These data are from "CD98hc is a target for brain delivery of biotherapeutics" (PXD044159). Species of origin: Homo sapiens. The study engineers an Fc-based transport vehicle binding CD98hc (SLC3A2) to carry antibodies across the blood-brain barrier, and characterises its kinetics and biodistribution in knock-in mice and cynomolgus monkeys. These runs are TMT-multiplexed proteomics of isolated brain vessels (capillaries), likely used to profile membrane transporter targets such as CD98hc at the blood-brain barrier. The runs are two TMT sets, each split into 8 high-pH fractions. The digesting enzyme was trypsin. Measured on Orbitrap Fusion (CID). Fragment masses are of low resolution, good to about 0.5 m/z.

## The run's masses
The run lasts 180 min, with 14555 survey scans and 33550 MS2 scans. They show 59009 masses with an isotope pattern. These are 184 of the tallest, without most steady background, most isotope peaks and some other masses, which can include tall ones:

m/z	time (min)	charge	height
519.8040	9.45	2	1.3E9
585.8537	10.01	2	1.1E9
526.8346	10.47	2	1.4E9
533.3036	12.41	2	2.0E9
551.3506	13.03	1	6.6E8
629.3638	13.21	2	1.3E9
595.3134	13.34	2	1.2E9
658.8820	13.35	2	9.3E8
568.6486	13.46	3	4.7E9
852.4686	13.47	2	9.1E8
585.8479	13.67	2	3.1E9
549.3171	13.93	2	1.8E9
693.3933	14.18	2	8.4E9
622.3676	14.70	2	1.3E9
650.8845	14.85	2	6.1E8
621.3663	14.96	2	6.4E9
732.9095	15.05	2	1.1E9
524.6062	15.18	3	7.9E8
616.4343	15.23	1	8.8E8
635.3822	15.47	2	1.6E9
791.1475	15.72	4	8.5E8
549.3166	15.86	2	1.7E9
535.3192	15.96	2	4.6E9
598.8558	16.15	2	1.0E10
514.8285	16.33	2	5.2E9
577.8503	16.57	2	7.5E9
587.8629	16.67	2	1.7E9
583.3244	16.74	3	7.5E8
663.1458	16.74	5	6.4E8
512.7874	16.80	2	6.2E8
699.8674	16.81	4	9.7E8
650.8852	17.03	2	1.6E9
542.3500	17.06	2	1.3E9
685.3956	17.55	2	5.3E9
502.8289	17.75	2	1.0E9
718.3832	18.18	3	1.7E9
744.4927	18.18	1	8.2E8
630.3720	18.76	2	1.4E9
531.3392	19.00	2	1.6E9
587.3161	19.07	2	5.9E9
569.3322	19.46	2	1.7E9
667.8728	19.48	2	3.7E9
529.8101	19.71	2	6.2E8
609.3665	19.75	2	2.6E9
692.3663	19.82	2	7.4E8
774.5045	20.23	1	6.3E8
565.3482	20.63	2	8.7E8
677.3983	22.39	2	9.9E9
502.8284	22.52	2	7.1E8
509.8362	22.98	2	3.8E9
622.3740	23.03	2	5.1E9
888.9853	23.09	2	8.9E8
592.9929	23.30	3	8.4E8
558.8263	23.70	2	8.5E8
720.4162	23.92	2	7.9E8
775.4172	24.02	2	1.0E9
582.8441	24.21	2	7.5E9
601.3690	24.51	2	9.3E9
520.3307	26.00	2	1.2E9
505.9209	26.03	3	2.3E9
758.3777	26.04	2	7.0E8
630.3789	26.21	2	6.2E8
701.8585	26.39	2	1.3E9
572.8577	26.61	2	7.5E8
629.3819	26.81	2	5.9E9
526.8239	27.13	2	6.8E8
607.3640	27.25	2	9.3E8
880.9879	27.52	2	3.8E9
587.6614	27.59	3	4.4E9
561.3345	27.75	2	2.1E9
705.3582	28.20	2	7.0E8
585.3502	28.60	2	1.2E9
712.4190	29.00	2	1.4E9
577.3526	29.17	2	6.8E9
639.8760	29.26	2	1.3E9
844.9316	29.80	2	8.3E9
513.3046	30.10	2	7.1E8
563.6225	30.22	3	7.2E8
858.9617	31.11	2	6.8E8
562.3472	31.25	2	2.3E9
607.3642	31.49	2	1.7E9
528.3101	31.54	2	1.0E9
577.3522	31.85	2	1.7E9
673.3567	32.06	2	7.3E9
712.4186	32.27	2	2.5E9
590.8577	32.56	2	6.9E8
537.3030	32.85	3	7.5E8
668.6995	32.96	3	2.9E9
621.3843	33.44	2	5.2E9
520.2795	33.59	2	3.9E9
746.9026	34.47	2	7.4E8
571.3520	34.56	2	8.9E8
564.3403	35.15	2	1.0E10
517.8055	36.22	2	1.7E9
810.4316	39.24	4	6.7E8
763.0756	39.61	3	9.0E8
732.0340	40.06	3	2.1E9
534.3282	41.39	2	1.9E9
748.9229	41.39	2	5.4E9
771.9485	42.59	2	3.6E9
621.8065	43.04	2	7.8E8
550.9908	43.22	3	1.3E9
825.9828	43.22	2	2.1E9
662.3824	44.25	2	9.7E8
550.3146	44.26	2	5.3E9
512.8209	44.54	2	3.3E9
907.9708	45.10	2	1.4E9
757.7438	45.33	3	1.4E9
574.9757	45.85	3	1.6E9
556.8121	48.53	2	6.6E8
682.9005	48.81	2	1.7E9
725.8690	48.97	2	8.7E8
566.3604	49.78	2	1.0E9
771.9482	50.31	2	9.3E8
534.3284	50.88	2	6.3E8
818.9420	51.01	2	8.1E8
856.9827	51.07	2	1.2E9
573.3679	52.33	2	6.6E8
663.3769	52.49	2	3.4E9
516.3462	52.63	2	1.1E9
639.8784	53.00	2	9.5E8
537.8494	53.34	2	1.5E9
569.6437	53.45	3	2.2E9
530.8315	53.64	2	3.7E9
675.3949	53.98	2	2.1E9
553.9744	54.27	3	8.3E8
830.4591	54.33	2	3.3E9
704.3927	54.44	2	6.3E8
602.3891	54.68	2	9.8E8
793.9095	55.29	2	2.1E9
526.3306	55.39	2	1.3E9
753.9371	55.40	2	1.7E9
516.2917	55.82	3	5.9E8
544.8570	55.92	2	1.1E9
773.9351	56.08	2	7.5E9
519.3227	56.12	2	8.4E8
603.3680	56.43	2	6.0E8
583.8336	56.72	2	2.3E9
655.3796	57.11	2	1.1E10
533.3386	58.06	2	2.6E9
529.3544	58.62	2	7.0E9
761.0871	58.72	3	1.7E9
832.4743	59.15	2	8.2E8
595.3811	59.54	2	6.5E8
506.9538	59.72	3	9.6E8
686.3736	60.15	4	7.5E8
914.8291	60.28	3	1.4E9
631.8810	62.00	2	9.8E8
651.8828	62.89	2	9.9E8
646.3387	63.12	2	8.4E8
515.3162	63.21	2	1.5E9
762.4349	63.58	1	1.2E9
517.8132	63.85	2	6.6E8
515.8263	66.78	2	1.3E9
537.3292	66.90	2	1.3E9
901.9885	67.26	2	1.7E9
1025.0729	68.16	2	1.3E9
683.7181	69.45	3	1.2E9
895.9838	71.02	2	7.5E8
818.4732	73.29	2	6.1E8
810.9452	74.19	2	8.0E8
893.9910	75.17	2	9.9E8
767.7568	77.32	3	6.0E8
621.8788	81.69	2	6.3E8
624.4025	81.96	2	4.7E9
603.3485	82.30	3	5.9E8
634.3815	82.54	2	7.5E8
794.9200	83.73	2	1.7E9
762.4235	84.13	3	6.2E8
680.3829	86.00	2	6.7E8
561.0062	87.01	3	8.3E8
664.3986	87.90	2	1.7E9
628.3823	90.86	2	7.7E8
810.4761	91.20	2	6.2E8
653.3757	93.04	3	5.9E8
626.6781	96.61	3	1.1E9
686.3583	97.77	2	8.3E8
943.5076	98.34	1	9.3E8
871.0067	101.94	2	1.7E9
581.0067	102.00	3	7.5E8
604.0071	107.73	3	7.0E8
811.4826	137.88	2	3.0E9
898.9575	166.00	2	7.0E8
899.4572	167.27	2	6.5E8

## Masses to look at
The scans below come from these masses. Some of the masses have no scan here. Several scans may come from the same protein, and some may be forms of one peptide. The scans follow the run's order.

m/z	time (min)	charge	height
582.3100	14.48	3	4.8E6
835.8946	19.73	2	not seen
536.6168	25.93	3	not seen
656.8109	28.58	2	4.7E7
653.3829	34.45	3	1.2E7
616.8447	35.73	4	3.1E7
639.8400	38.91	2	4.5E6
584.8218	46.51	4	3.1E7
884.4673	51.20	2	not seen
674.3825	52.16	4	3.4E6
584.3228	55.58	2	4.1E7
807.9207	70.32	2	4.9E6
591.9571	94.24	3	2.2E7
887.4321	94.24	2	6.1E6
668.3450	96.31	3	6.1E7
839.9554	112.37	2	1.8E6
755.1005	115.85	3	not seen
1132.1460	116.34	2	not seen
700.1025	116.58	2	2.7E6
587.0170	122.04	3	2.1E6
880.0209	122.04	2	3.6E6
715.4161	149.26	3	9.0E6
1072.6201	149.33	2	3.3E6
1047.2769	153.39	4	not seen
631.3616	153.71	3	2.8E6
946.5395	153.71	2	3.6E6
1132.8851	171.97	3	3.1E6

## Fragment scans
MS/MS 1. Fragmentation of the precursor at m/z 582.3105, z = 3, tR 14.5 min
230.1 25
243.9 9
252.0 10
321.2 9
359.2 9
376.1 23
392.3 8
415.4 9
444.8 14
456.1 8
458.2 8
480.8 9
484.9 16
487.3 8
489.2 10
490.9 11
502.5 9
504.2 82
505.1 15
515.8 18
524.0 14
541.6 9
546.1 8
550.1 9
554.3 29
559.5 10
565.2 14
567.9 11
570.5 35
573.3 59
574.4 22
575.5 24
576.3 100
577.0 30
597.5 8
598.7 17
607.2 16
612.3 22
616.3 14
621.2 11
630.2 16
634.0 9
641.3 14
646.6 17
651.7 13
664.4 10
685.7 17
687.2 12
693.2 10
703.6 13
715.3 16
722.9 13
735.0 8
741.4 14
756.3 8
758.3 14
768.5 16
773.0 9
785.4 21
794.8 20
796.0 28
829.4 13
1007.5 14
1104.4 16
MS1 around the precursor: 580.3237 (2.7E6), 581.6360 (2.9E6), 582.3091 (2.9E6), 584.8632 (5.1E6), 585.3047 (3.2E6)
Best candidate: (tmt)-ASGGGGVNMGSHQK(tmt) (prob. 0.99)
Peak assignments:
mz,ion
321.2,y3++
359.2,y1-NH3
376.1,y1
415.4,y10+++ or b8++
480.8,b9++
504.2,y2
505.1,y2 isotope
515.8,y7++
565.2,y8++
576.3,prec-H2O+++
612.3,b12-H2O++
616.3,b6
621.2,b12++
641.3,y3
685.7,b13++
715.3,b7
722.9,y13++
785.4,y5
829.4,b8
1104.4,b11

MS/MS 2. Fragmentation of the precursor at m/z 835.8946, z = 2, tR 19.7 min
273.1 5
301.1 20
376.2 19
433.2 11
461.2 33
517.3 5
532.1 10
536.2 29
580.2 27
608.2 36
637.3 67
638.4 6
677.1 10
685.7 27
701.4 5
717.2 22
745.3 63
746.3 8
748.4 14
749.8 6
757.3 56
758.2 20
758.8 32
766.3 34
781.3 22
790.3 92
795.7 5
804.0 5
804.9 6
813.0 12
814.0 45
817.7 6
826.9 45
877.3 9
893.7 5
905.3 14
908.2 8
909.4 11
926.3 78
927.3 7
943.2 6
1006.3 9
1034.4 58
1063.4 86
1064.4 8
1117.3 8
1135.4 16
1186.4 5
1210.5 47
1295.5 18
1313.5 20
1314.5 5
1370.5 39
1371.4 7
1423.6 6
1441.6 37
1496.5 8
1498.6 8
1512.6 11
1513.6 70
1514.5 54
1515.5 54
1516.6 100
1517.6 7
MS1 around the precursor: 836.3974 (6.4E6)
Best candidate: (tmt)-AC(cam)FHC(cam)ETC(cam)K(tmt) (prob. 0.99)
Peak assignments:
mz,ion
273.1,a1
301.1,b1
376.2,y1
433.2,a2
461.2,b2
532.1,y6++
536.2,y2
580.2,a3
608.2,b3
637.3,y3
638.4,y3 isotope
685.7,y8++
745.3,b4
746.3,b4 isotope
748.4,y4-H2O
766.3,y4
826.9,prec-H2O++
877.3,a5
905.3,b5
908.2,y5-H2O
909.4,y5-NH3
926.3,y5
927.3,y5 isotope
1006.3,a6
1034.4,b6
1063.4,y6
1064.4,y6 isotope
1117.3,b7-H2O
1135.4,b7
1210.5,y7
1295.5,b8
1370.5,y8
1371.4,y8 isotope

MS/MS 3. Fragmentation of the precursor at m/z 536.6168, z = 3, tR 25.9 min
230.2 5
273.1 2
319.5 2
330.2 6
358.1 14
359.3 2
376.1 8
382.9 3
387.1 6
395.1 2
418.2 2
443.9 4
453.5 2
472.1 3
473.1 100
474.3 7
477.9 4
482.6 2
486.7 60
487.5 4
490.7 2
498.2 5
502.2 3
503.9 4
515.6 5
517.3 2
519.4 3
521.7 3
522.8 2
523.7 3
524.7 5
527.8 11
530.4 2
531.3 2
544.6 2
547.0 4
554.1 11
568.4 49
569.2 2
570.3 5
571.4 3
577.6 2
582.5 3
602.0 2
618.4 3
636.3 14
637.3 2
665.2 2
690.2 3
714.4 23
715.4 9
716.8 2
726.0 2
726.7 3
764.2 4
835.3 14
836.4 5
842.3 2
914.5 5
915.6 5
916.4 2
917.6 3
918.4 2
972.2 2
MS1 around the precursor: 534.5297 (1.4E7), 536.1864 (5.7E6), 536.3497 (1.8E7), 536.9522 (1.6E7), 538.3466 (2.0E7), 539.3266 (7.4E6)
Best candidate: (tmt)-PYC(cam)NAHYPK(tmt) (prob. 0.99)
Peak assignments:
mz,ion
358.1,y1-H2O
359.3,y1-H2O isotope
376.1,y1
387.1,y4++
473.1,y2
474.3,y2 isotope
486.7,b6++
568.4,b7++
636.3,y3
637.3,y3 isotope
764.2,b4
835.3,b5
836.4,b5 isotope

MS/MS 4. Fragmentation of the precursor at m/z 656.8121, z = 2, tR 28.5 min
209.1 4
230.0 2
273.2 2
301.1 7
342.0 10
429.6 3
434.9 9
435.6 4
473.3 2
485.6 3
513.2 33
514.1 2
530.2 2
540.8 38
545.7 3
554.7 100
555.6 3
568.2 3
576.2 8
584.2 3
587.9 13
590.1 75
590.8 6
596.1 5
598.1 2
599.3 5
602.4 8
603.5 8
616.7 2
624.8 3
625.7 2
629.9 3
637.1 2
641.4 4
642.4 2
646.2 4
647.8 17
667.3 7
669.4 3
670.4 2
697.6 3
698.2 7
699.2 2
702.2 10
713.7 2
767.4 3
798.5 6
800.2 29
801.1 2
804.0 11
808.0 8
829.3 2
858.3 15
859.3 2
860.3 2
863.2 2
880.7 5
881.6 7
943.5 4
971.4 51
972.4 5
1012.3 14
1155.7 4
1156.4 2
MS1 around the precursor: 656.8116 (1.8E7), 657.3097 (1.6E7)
Best candidate: (tmt)-APDAGGC(cam)LHAD (prob. 0.99)
Peak assignments:
mz,ion
273.2,a1
301.1,b1
342.0,y3
513.2,b3
514.1,b3 isotope
554.7,b9++
584.2,b4
590.1,b10++
647.8,prec-H2O++
698.2,b6
699.2,b6 isotope
800.2,y8
801.1,y8 isotope
858.3,b7
859.3,b7 isotope
971.4,b8
972.4,b8 isotope
1012.3,y10

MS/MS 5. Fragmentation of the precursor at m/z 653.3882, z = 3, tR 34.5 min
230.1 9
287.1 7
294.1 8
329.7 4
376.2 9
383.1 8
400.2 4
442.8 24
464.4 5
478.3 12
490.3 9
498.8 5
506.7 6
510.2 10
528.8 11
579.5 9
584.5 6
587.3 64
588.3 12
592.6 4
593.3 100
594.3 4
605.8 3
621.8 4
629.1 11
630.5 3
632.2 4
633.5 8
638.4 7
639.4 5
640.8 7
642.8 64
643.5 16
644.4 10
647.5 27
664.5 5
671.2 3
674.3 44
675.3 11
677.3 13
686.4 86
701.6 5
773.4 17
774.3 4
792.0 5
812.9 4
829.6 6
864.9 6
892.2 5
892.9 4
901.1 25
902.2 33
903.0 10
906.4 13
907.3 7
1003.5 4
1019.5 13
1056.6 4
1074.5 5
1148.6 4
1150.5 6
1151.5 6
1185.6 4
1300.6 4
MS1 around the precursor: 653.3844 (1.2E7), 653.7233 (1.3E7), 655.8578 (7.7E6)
Best candidate: (tmt)-AK(tmt)PEATEVSPNK(tmt) (prob. 0.99)
Peak assignments:
mz,ion
294.1,y3++
329.7,b2++
376.2,y1
442.8,b4++ or y6-H2O++
478.3,b5++
490.3,y2
528.8,b6++ or y8-H2O++
587.3,y3
588.3,y3 isotope
593.3,b7++
630.5,a2
642.8,b8++
647.5,prec-H2O+++
674.3,y4
675.3,y4 isotope
677.3,b9-H2O++
686.4,b9++
773.4,y5
774.3,y5 isotope
792.0,b11++
829.6,y11++
1003.5,y7
1056.6,b6
1074.5,y8
1185.6,b7
1300.6,y10

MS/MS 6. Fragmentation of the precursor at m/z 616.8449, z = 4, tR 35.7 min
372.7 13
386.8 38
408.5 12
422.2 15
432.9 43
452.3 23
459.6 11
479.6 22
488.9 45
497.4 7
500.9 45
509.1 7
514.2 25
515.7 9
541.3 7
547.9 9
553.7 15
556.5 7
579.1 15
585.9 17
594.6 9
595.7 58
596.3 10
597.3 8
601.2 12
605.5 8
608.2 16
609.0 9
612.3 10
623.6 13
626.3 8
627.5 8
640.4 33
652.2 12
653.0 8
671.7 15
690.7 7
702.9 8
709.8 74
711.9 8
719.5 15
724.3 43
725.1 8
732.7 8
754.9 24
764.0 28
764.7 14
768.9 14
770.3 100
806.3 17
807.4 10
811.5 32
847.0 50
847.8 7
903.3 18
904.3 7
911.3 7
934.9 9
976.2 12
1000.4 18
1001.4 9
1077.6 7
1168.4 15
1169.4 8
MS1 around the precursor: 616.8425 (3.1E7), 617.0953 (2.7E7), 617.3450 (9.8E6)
Best candidate: K(tmt)REEAPSLRPAPPPISGGGYR (prob. 0.85); (tmt)-KREEAPSLRPAPPPISGGGYR (prob. 0.10)
These differ only in where the modification sits.
Peak assignments (top candidate):
mz,ion
386.8,b4++
422.2,b5++
452.3,y9++ or y4
488.9,b11+++
497.4,b2-NH3
500.9,y10++
509.1,y5
514.2,b2
541.3,y16+++
579.1,y6-NH3
596.3,y6
608.2,y18+++
612.3,prec-H2O++++
626.3,b3-NH3
702.9,y20+++
709.8,b19+++
719.5,y14++
732.7,b11++
806.3,y8
807.4,y8 isotope
811.5,y16++
847.0,y17++
903.3,y9
904.3,y9 isotope
911.3,y18++
934.9,b15++
976.2,y19++
1000.4,y10
1001.4,y10 isotope
1168.4,y12
1169.4,y12 isotope

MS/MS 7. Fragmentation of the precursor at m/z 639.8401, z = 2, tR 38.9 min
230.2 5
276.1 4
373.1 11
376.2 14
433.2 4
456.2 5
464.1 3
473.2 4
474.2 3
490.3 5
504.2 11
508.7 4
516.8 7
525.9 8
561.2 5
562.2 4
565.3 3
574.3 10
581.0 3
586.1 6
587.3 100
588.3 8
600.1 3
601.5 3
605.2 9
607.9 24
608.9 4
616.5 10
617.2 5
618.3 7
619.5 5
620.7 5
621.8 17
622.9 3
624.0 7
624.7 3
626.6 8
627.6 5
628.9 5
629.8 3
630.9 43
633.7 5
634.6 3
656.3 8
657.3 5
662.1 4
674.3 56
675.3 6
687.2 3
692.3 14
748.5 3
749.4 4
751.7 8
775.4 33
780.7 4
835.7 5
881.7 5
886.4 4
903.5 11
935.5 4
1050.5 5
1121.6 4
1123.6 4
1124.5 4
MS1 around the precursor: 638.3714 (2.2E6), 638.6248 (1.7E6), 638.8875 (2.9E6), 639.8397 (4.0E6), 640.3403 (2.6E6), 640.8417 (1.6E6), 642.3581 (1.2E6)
Best candidate: MPFQTSPGGK(tmt) (prob. 0.99)
Peak assignments:
mz,ion
376.2,y1 or b3
433.2,y2
473.2,y3-NH3
490.3,y3
504.2,b4
525.9,y8++
574.3,y9++
587.3,y4
605.2,b5
630.9,prec-H2O++
656.3,y5-H2O
674.3,y5
692.3,b6
775.4,y6
903.5,y7
1050.5,y8

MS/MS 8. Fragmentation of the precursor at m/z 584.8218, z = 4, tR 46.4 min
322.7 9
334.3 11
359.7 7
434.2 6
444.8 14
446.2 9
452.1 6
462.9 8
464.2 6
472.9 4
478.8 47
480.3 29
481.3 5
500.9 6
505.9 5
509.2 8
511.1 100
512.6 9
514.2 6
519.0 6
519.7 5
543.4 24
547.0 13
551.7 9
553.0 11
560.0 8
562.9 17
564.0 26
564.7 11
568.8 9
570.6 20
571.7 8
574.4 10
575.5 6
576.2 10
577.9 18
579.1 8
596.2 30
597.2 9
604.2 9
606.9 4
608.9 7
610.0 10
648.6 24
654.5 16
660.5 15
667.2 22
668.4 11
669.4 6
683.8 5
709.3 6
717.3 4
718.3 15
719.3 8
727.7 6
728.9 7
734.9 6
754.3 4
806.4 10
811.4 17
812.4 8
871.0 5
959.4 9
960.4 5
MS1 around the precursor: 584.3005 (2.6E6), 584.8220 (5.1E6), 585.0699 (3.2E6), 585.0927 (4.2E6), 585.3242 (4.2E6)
Relative to scan 6, the neutral mass is about 128.09 Da lighter. Recurring here: scan 6's y6, y8, y10++ and y16++. Shifted by that mass, divided by the ion's charge: that scan's b4++ to 322.7 (b3++ here), b15++ to 871.0 (b14++ here), b19+++ to 667.2 (b18+++ here).
Best candidate: (tmt)-REEAPSLRPAPPPISGGGYR (prob. 0.99)
Peak assignments:
mz,ion
322.7,b3++
434.2,y4-H2O
478.8,b11+++
500.9,y10++
511.1,b12+++
596.2,y6
597.2,y6 isotope
667.2,b18+++
709.3,y7
806.4,y8
811.4,y16++
871.0,b14++

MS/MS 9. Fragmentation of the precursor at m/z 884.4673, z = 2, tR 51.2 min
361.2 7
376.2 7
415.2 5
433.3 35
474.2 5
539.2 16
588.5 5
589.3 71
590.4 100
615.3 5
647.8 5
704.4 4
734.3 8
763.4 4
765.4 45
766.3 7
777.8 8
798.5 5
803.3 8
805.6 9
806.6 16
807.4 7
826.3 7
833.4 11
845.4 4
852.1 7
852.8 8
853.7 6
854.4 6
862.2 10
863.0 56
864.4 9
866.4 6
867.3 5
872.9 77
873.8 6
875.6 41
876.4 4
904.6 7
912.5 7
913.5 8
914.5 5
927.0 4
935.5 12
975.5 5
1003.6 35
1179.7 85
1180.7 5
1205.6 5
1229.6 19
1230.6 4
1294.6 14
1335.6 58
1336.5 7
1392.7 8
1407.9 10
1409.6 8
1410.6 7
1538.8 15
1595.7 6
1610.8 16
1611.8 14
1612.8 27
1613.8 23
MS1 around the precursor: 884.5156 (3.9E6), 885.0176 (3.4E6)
Best candidate: (tmt)-QGFGN(deam)VATNTDGK(tmt) (prob. 0.55); (tmt)-Q(deam)GFGNVATNTDGK(tmt) (prob. 0.40)
These differ only in where the modification sits.
Peak assignments (top candidate):
mz,ion
376.2,y1
433.3,y2
734.3,b5
763.4,y5
833.4,b6
864.4,y6
875.6,prec-H2O++
935.5,y7
1335.6,b11
1392.7,b12 or y12-H2O

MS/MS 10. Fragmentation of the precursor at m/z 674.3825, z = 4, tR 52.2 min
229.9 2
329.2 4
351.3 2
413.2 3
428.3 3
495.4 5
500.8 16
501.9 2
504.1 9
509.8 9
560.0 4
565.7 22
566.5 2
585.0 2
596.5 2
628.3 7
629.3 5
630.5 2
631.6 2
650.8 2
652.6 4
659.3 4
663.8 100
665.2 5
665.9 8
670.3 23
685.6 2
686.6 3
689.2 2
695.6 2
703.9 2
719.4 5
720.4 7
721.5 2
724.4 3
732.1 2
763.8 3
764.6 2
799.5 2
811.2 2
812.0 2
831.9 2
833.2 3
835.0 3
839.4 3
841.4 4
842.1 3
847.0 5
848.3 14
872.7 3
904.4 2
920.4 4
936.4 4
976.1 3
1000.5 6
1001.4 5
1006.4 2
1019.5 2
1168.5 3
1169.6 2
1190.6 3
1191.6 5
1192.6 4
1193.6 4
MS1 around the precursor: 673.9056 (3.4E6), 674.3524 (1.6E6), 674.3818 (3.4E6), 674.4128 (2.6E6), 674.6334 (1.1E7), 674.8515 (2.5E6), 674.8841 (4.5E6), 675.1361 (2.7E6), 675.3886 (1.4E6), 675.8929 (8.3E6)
Against scan 6, the neutral mass is about 230.15 Da heavier. Recurring here: that scan's y6, y10, y10++, y12, y14++, y17++ and y19++. Moved by the same mass, divided by the ion's charge: that scan's b11++ to 848.3, b11+++ to 565.7.
Best candidate: (tmt)-K(tmt)R(cit)EEAPSLRPAPPPISGGGYR (prob. 0.60); (tmt)-K(tmt)REEAPSLRPAPPPISGGGYR picked at isotope +1 (prob. 0.15)
Peak assignments (top candidate):
mz,ion
500.8,y10++
565.7,b11+++
585.0,y12++
596.5,y6
670.3,prec-H2O++++
719.4,y14++
847.0,y17++
848.3,b11++
976.1,y19++
1000.5,y10
1168.5,y12
1169.6,y12 isotope

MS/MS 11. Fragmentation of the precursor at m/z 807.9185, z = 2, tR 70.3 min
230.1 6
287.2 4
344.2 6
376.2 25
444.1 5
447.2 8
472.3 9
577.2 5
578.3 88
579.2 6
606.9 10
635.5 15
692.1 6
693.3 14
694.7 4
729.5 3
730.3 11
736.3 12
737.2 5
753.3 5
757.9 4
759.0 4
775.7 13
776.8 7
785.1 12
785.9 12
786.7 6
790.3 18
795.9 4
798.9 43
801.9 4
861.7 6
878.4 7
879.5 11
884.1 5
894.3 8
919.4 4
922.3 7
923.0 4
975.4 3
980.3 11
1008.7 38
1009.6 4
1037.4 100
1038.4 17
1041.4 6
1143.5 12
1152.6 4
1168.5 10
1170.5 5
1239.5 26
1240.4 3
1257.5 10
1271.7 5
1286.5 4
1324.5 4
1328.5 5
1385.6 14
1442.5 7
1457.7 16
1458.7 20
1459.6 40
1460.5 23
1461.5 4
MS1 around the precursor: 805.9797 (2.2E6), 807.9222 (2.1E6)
Best candidate: (tmt)-GGQYTWDMAK(tmt) (prob. 0.99)
Peak assignments:
mz,ion
287.2,b1
344.2,b2
376.2,y1
444.1,a3
447.2,y2
472.3,b3
578.3,y3
579.2,y3 isotope
635.5,b4
693.3,y4
736.3,b5
737.2,b5 isotope
798.9,prec-H2O++
879.5,y5
980.3,y6
1037.4,b7
1038.4,b7 isotope
1143.5,y7
1168.5,b8
1239.5,b9
1240.4,b9 isotope
1271.7,y8
1328.5,y9

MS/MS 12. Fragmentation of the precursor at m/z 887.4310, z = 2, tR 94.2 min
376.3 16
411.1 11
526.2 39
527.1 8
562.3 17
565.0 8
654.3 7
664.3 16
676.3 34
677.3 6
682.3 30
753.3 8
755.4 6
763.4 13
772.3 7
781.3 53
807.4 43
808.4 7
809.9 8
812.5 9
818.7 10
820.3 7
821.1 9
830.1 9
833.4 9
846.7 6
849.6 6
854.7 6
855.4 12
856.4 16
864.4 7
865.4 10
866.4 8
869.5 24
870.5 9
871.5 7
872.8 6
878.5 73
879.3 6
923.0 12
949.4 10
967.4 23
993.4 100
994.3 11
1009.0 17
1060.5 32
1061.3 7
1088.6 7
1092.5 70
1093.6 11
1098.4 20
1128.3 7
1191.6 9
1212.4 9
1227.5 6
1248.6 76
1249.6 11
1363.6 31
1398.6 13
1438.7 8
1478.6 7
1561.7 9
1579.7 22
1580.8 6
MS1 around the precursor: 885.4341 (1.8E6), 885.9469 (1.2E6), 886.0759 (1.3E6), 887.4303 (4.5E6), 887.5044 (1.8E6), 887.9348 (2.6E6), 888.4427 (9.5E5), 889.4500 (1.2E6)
Best candidate: HGTDDGVVWMNWK(tmt) (prob. 0.99)
Peak assignments:
mz,ion
376.3,y1
411.1,b4
526.2,b5
527.1,b5 isotope
562.3,y2
654.3,a7
664.3,b7-H2O
676.3,y3
677.3,y3 isotope
682.3,b7
753.3,a8
763.4,b8-H2O
781.3,b8
807.4,y4
808.4,y4 isotope
809.9,y12-H2O++
878.5,prec-H2O++
949.4,b9-H2O
967.4,b9
993.4,y5
994.3,y5 isotope
1092.5,y6
1093.6,y6 isotope
1098.4,b10
1191.6,y7
1212.4,b11
1248.6,y8
1249.6,y8 isotope
1363.6,y9
1398.6,b12
1478.6,y10
1561.7,y11-H2O
1579.7,y11
1580.8,y11 isotope

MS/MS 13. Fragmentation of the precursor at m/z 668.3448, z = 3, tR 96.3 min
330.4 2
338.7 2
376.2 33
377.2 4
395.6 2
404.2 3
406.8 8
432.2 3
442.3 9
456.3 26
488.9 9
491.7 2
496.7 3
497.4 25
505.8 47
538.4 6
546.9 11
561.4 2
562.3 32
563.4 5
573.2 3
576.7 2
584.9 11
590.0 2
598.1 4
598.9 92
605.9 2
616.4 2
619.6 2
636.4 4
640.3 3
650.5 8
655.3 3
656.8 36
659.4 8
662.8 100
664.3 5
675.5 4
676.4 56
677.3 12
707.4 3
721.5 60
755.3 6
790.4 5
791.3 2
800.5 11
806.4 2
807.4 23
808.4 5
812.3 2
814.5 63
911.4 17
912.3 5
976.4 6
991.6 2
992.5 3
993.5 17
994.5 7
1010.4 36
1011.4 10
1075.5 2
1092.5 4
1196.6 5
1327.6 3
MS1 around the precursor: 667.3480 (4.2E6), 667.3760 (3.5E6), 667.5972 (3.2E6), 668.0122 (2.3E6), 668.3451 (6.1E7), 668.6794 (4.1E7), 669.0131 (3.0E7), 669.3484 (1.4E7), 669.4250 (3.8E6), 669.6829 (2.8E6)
Compared with scan 12, the neutral mass is about 229.17 Da heavier. Shared peaks include that scan's y1, y2, y3, y4, y5 and y6. Moved by the same mass: scan 12's b4 to 640.3, b5 to 755.3, b7 to 911.4, b8 to 1010.4, b9 to 1196.6.
Best candidate: (tmt)-HGTDDGVVWMNWK(tmt) (prob. 0.99)
Peak assignments:
mz,ion
338.7,y3++
376.2,y1
377.2,y1 isotope
404.2,y4++
406.8,b6++
456.3,b7++
505.8,b8++
546.9,y6++
562.3,y2
563.4,y2 isotope
598.9,b9++
640.3,b4
655.3,b10-H2O++
659.4,y3-NH3
664.3,b10++
676.4,y3
677.3,y3 isotope
721.5,b11++
755.3,b5
807.4,y4
808.4,y4 isotope
812.3,b6
814.5,b12++
911.4,b7
912.3,b7 isotope
976.4,y5-NH3
992.5,b8-H2O
993.5,y5
994.5,y5 isotope
1010.4,b8
1011.4,b8 isotope
1075.5,y6-NH3
1092.5,y6
1196.6,b9
1327.6,b10

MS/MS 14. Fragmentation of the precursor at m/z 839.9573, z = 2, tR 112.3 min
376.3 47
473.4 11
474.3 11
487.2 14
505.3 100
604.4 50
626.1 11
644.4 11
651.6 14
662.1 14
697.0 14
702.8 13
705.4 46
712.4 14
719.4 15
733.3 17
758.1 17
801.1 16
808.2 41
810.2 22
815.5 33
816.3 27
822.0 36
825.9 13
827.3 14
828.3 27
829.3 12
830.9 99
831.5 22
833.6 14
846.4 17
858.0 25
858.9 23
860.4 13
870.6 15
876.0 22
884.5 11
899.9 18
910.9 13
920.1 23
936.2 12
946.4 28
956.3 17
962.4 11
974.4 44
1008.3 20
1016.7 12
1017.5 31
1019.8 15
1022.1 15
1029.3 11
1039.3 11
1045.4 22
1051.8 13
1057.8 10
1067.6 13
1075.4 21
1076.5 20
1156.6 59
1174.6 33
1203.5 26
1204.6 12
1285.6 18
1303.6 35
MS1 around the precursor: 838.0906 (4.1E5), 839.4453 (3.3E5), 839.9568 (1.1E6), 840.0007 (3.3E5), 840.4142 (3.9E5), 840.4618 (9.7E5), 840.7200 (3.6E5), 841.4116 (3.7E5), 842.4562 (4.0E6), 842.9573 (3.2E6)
Best candidate: TTAAMWALQTVEK(tmt) (prob. 0.99)
Peak assignments:
mz,ion
376.3,y1
487.2,y2-H2O
505.3,y2
604.4,y3
662.1,b6
705.4,y4
733.3,b7
815.5,y5-H2O
828.3,b8-H2O
829.3,b8-H2O isotope
830.9,prec-H2O++
846.4,b8
946.4,y6 or a9
974.4,b9
1017.5,y7
1075.4,b10
1156.6,b11-H2O
1174.6,b11
1203.5,y8
1204.6,y8 isotope
1285.6,b12-H2O
1303.6,b12

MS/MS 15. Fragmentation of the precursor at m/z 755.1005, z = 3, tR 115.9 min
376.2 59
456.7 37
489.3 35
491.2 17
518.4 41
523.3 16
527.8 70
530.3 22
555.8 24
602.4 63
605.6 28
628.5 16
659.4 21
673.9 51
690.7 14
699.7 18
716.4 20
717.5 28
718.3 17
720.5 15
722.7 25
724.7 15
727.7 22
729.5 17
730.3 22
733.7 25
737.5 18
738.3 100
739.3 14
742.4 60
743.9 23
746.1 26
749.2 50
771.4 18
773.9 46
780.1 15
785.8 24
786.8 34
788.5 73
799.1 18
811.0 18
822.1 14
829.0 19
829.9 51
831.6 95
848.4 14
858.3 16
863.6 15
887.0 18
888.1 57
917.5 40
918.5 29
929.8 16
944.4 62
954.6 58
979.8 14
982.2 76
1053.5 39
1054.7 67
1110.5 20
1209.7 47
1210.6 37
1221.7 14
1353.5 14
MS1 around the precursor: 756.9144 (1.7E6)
Best candidate: (tmt)-APMVNPTLGVHEADLLK(tmt) (prob. 0.99)
Peak assignments:
mz,ion
376.2,y1
489.3,y2
518.4,b8-H2O++
527.8,b8++ or y7++
555.8,b9++
602.4,y3
605.6,b10++ or y9++
673.9,b11++
717.5,y4
729.5,b12-H2O++
738.3,b12++
742.4,b5
749.2,prec-H2O+++
771.4,y5-NH3
773.9,b13++
788.5,y5
831.6,b14++
888.1,b15++
917.5,y6
918.5,y6 isotope
944.4,b16++
982.2,y16++
1053.5,b8
1054.7,y7
1110.5,b9
1209.7,b10

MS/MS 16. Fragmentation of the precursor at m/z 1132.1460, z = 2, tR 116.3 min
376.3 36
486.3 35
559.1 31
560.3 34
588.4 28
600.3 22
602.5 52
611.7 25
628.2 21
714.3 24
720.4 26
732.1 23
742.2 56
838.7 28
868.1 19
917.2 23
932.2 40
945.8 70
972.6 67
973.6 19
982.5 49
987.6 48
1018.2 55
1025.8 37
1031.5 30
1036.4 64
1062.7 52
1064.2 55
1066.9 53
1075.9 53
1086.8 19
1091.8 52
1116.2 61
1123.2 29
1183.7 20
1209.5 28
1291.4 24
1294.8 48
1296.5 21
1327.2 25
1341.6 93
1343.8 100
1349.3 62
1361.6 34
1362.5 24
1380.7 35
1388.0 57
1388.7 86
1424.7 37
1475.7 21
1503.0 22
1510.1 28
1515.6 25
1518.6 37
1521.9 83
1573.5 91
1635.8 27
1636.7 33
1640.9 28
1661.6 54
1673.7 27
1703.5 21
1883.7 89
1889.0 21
Same neutral mass as scan 15, in a different charge state and at about the same time. The peaks in common include that scan's b5, b10, y1, y3, y6 and y16++.
Best candidate: (tmt)-APMVNPTLGVHEADLLK(tmt) (prob. 0.99)
Peak assignments:
mz,ion
376.3,y1
600.3,a4
602.5,y3
628.2,b4
714.3,a5
742.2,b5
868.1,y14++
917.2,y6
982.5,y16++
1123.2,prec-H2O++
1209.5,b10
1424.7,y11
1475.7,b12
1521.9,y12
1635.8,y13
1636.7,y13 isotope
1661.6,b14

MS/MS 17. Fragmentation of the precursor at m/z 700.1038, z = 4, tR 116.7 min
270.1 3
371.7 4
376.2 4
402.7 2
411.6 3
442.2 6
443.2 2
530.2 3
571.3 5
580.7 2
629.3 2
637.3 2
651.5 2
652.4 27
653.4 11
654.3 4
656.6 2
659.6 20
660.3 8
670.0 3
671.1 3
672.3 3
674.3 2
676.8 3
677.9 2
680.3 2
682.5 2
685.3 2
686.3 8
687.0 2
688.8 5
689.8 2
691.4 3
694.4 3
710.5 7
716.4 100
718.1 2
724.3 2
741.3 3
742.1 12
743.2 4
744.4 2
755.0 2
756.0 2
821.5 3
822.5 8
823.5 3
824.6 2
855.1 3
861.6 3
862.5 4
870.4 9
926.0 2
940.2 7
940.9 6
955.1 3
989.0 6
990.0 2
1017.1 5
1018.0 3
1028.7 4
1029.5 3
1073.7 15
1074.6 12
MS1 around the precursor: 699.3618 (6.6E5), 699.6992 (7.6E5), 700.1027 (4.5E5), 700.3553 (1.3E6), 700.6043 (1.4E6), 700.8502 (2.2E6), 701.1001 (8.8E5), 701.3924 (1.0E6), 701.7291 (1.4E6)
Best candidate: not identified

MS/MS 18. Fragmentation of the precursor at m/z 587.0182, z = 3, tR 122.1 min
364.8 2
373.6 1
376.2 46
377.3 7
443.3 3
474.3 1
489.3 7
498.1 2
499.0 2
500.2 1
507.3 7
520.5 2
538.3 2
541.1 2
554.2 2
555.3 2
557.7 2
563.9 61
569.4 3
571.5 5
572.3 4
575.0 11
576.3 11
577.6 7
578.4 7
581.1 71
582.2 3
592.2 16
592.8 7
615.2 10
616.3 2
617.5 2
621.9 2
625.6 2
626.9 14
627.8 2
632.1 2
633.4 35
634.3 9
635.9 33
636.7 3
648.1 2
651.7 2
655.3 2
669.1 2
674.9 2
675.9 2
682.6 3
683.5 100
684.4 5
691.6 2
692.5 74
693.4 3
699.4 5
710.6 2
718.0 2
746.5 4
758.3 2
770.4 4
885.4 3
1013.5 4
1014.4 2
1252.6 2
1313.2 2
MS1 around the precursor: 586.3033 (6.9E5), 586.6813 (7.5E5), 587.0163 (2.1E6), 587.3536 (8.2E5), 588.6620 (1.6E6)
Best candidate: (tmt)-DLLQADQLGSLK(tmt) (prob. 0.99)
Peak assignments:
mz,ion
376.2,y1
377.3,y1 isotope
443.3,b6++
489.3,y2
507.3,b7++
563.9,b8++
576.3,y3
581.1,prec-H2O+++
592.2,b9++
615.2,y4-H2O
626.9,b10-H2O++
633.4,y4
634.3,y4 isotope
635.9,b10++
683.5,b11-H2O++
692.5,b11++
699.4,b4
746.5,y5
770.4,b5
885.4,b6
1013.5,b7
1014.4,b7 isotope

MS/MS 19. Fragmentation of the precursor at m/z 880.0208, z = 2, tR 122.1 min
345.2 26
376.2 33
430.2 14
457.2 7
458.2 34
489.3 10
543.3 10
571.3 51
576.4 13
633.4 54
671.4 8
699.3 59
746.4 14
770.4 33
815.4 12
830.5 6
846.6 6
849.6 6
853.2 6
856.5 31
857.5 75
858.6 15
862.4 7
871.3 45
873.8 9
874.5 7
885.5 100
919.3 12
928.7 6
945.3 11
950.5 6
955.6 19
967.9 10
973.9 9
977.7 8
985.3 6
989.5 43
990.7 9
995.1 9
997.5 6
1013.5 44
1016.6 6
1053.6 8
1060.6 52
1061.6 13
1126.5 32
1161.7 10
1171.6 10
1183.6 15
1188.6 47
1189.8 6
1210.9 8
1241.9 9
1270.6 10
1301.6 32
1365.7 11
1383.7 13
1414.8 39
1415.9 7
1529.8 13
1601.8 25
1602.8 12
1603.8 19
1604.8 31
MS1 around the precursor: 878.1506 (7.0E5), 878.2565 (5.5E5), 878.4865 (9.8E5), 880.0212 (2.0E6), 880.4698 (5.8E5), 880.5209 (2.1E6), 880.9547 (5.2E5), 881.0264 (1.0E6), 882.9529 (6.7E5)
Same neutral mass as scan 18, in a different charge state and at about the same time. Shared peaks include that scan's b5, b6, b7, y1, y2, y3, y4 and y5.
Best candidate: (tmt)-DLLQADQLGSLK(tmt) (prob. 0.99)
Peak assignments:
mz,ion
345.2,b1
376.2,y1
430.2,a2
458.2,b2
489.3,y2
543.3,a3
571.3,b3
576.4,y3
633.4,y4
671.4,a4
699.3,b4
746.4,y5
770.4,b5
857.5,y6-NH3 or a6
871.3,prec-H2O++
874.5,y6
885.5,b6
989.5,y7
990.7,y7 isotope
1013.5,b7
1060.6,y8
1061.6,y8 isotope
1126.5,b8
1171.6,y9-NH3
1183.6,b9
1188.6,y9
1189.8,y9 isotope
1270.6,b10
1301.6,y10
1365.7,b11-H2O
1383.7,b11
1414.8,y11
1415.9,y11 isotope

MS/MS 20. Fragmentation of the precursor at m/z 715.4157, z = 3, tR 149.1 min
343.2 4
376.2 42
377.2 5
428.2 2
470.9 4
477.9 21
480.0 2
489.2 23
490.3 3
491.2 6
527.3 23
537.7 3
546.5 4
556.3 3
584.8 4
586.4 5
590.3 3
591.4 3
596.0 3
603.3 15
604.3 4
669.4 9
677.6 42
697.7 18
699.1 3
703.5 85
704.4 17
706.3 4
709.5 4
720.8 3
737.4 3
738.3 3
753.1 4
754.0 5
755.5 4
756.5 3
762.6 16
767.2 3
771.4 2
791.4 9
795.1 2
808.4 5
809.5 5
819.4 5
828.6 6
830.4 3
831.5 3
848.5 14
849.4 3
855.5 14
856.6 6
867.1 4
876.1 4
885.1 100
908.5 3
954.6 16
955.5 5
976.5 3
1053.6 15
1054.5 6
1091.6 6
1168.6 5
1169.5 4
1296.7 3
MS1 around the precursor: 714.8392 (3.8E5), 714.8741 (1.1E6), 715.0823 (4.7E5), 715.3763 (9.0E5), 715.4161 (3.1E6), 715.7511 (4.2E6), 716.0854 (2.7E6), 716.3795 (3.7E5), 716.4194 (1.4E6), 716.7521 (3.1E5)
Best candidate: (tmt)-VNIIGEVVDQGSTNLK(tmt) (prob. 0.99)
Peak assignments:
mz,ion
376.2,y1
377.2,y1 isotope
477.9,b7++
489.2,y2
490.3,y2 isotope
527.3,b8++
546.5,y8++
556.3,b3
584.8,b9++
596.0,y9++
603.3,y3
604.3,y3 isotope
669.4,b4
677.6,b11++
704.4,y4
762.6,b13-H2O++
771.4,b13++
791.4,y5
795.1,y13++
819.4,b14-H2O++
828.6,b14++
830.4,y6-H2O
848.5,y6
849.4,y6 isotope
855.5,b6
856.6,b6 isotope
885.1,b15++
908.5,y15++
954.6,b7
955.5,b7 isotope
976.5,y7
1053.6,b8
1054.5,b8 isotope
1091.6,y8
1168.6,b9
1169.5,b9 isotope
1296.7,b10

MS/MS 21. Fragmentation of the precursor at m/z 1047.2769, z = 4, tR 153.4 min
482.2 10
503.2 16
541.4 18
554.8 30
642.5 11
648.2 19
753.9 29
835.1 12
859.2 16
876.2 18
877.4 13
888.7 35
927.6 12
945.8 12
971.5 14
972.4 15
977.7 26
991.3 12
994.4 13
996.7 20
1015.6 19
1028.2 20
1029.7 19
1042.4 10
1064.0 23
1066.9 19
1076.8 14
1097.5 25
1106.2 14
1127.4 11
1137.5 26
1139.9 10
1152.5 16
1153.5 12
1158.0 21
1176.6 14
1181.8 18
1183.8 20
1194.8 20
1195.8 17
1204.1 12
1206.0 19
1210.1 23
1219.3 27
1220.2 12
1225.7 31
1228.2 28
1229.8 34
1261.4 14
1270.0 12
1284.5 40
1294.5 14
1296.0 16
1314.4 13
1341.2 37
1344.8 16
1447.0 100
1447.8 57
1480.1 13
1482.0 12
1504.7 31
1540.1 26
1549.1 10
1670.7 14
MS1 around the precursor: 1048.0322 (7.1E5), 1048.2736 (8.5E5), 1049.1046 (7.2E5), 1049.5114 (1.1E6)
Best candidate: (tmt)-APDAGGC(cam)LHADPDLGVLC(cam)PTGC(cam)QLQEALLQQ(deam)ERPIR (prob. 0.35); (tmt)-APDAGGC(cam)LHADPDLGVLC(cam)PTGC(cam)QLQEALLQ(deam)QERPIR (prob. 0.30); (tmt)-APDAGGC(cam)LHADPDLGVLC(cam)PTGC(cam)QLQEALLQQERPIR picked at isotope +1 (prob. 0.10); (tmt)-APDAGGC(cam)LHADPDLGVLC(cam)PTGC(cam)QLQ(deam)EALLQQERPIR (prob. 0.05)
Peak assignments (top candidate):
mz,ion
541.4,y4
554.8,b9++
753.9,b13++
888.7,b16++
927.6,y7
971.5,b8
1152.5,b21++
1206.0,y20++
1225.7,y33+++
1284.5,y22++
1294.5,b11
1341.2,y23++
1447.0,y25++
1482.0,b26++ or y12
1504.7,y26++
1540.1,y27++

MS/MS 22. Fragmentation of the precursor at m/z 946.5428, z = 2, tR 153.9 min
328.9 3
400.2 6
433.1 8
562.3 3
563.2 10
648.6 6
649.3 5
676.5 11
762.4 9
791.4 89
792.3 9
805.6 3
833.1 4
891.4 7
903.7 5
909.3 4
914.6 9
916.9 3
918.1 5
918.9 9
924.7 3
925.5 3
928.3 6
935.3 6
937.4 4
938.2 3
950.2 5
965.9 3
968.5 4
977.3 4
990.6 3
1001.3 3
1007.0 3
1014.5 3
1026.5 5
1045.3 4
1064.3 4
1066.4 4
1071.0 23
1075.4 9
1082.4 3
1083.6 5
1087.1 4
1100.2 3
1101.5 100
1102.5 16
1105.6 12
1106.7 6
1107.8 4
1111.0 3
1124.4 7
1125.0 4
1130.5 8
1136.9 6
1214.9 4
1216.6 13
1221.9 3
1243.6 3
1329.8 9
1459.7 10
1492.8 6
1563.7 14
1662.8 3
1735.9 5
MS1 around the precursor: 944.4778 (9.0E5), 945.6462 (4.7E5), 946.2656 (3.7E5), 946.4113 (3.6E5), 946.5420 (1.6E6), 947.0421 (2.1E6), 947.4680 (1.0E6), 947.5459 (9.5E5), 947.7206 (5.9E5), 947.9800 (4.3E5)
Best candidate: (tmt)-VAYLDPLELSEGK(tmt) (prob. 0.99)
Peak assignments:
mz,ion
400.2,b2
433.1,y2
562.3,y3
563.2,b3
649.3,y4
676.5,b4
762.4,y5
791.4,b5
792.3,b5 isotope
891.4,y6
937.4,prec-H2O++
1083.6,y8-H2O
1101.5,y8
1102.5,y8 isotope
1130.5,b8
1216.6,y9
1243.6,b9
1329.8,y10
1459.7,b11
1492.8,y11
1563.7,y12

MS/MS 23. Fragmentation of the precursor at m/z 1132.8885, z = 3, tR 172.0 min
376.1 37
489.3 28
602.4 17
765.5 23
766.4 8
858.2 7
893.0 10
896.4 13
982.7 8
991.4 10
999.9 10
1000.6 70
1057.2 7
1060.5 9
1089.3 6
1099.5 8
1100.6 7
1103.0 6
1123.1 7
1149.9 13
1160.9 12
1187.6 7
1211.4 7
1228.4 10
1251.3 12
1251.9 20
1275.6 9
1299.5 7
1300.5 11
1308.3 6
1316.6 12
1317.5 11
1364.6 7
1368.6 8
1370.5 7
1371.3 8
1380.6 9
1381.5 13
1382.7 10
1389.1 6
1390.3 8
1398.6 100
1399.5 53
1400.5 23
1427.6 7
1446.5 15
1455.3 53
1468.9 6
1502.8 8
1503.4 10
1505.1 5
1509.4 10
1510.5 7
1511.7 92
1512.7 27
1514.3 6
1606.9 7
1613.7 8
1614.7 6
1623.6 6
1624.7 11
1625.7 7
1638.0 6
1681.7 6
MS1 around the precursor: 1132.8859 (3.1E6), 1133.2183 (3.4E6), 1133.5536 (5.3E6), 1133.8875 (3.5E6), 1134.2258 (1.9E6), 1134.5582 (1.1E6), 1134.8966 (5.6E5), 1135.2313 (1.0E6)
Best candidate: NSVDELNNNVEAVSQTSSSSFQYMYLLK(tmt) (prob. 0.90)
Peak assignments:
mz,ion
376.1,y1
489.3,y2
602.4,y3
765.5,y4
766.4,y4 isotope
896.4,y5
999.9,y15++
1099.5,b10
1100.6,b10 isotope
1149.9,y18++
1187.6,y7
1211.4,b11-NH3
1228.4,b11
1251.3,b23++
1299.5,b12
1316.6,b24++ or y8-H2O
1380.6,b13-H2O
1381.5,b13-NH3
1382.7,b13-NH3 isotope
1389.1,b25-H2O++
1398.6,b13
1399.5,b13 isotope
1613.7,b15
1614.7,b15 isotope

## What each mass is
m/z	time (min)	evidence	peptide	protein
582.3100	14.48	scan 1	(tmt)-ASGGGGVNMGSHQK(tmt)	ADD3
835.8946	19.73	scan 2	(tmt)-AC(cam)FHC(cam)ETC(cam)K(tmt)	LASP1
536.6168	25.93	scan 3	(tmt)-PYC(cam)NAHYPK(tmt)	LASP1 (or a close relative)
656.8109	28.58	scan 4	(tmt)-APDAGGC(cam)LHAD	FGB
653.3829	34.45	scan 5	(tmt)-AK(tmt)PEATEVSPNK(tmt)	BCAM
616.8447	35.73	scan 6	K(tmt)REEAPSLRPAPPPISGGGYR (site uncertain)	FGB
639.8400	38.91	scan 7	MPFQTSPGGK(tmt)	MECP2
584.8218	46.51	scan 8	(tmt)-REEAPSLRPAPPPISGGGYR	FGB
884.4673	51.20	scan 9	(tmt)-QGFGN(deam)VATNTDGK(tmt) (site uncertain)	FGB
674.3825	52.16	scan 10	(tmt)-K(tmt)R(cit)EEAPSLRPAPPPISGGGYR (uncertain)	FGB, if the peptide is right
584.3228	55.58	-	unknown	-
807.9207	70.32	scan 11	(tmt)-GGQYTWDMAK(tmt)	FGB
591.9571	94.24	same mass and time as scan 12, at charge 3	HGTDDGVVWMNWK(tmt)	FGB
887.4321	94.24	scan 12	HGTDDGVVWMNWK(tmt)	FGB
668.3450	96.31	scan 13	(tmt)-HGTDDGVVWMNWK(tmt)	FGB
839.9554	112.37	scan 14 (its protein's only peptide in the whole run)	TTAAMWALQTVEK(tmt)	TMEM205 (rests on one peptide)
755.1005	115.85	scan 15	(tmt)-APMVNPTLGVHEADLLK(tmt)	NNT
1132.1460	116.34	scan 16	(tmt)-APMVNPTLGVHEADLLK(tmt)	NNT
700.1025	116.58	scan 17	unknown	-
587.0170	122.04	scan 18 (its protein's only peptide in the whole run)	(tmt)-DLLQADQLGSLK(tmt)	NUP133 (rests on one peptide)
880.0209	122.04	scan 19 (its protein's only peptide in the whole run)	(tmt)-DLLQADQLGSLK(tmt)	NUP133 (rests on one peptide)
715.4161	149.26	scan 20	(tmt)-VNIIGEVVDQGSTNLK(tmt)	ADD3
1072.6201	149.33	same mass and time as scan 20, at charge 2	(tmt)-VNIIGEVVDQGSTNLK(tmt)	ADD3
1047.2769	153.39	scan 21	(tmt)-APDAGGC(cam)LHADPDLGVLC(cam)PTGC(cam)QLQEALLQQ(deam)ERPIR (only a guess)	FGB, if the peptide is right
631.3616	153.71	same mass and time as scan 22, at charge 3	(tmt)-VAYLDPLELSEGK(tmt)	BCAM
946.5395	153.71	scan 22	(tmt)-VAYLDPLELSEGK(tmt)	BCAM
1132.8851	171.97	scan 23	NSVDELNNNVEAVSQTSSSSFQYMYLLK(tmt)	FGB

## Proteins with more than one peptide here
- Scans 1 and 20: 2 peptides of Gamma-adducin (ADD3, Q9UEY8). These scans cover residues 192-207 and 350-363 of its 706 residues.
- Scans 2 and 3: 2 peptides of LIM and SH3 domain protein 1 (LASP1, Q14847). These scans cover residues 28-36 and 51-59 of its 261 residues. 1 of the peptides could also come from a close relative.
- Scans 4, 6, 8, 9, 11, 12, 13 and 23: 7 peptides of Fibrinogen beta chain (FGB, P02675). These scans cover residues 52-72, 89-99, 125-152, 301-313 and 449-471 of its 491 residues. Scans 10 and 21 may belong here too.
- Scans 5 and 22: 2 peptides of Basal cell adhesion molecule (BCAM, P50895). These scans cover residues 145-156 and 358-370 of its 628 residues.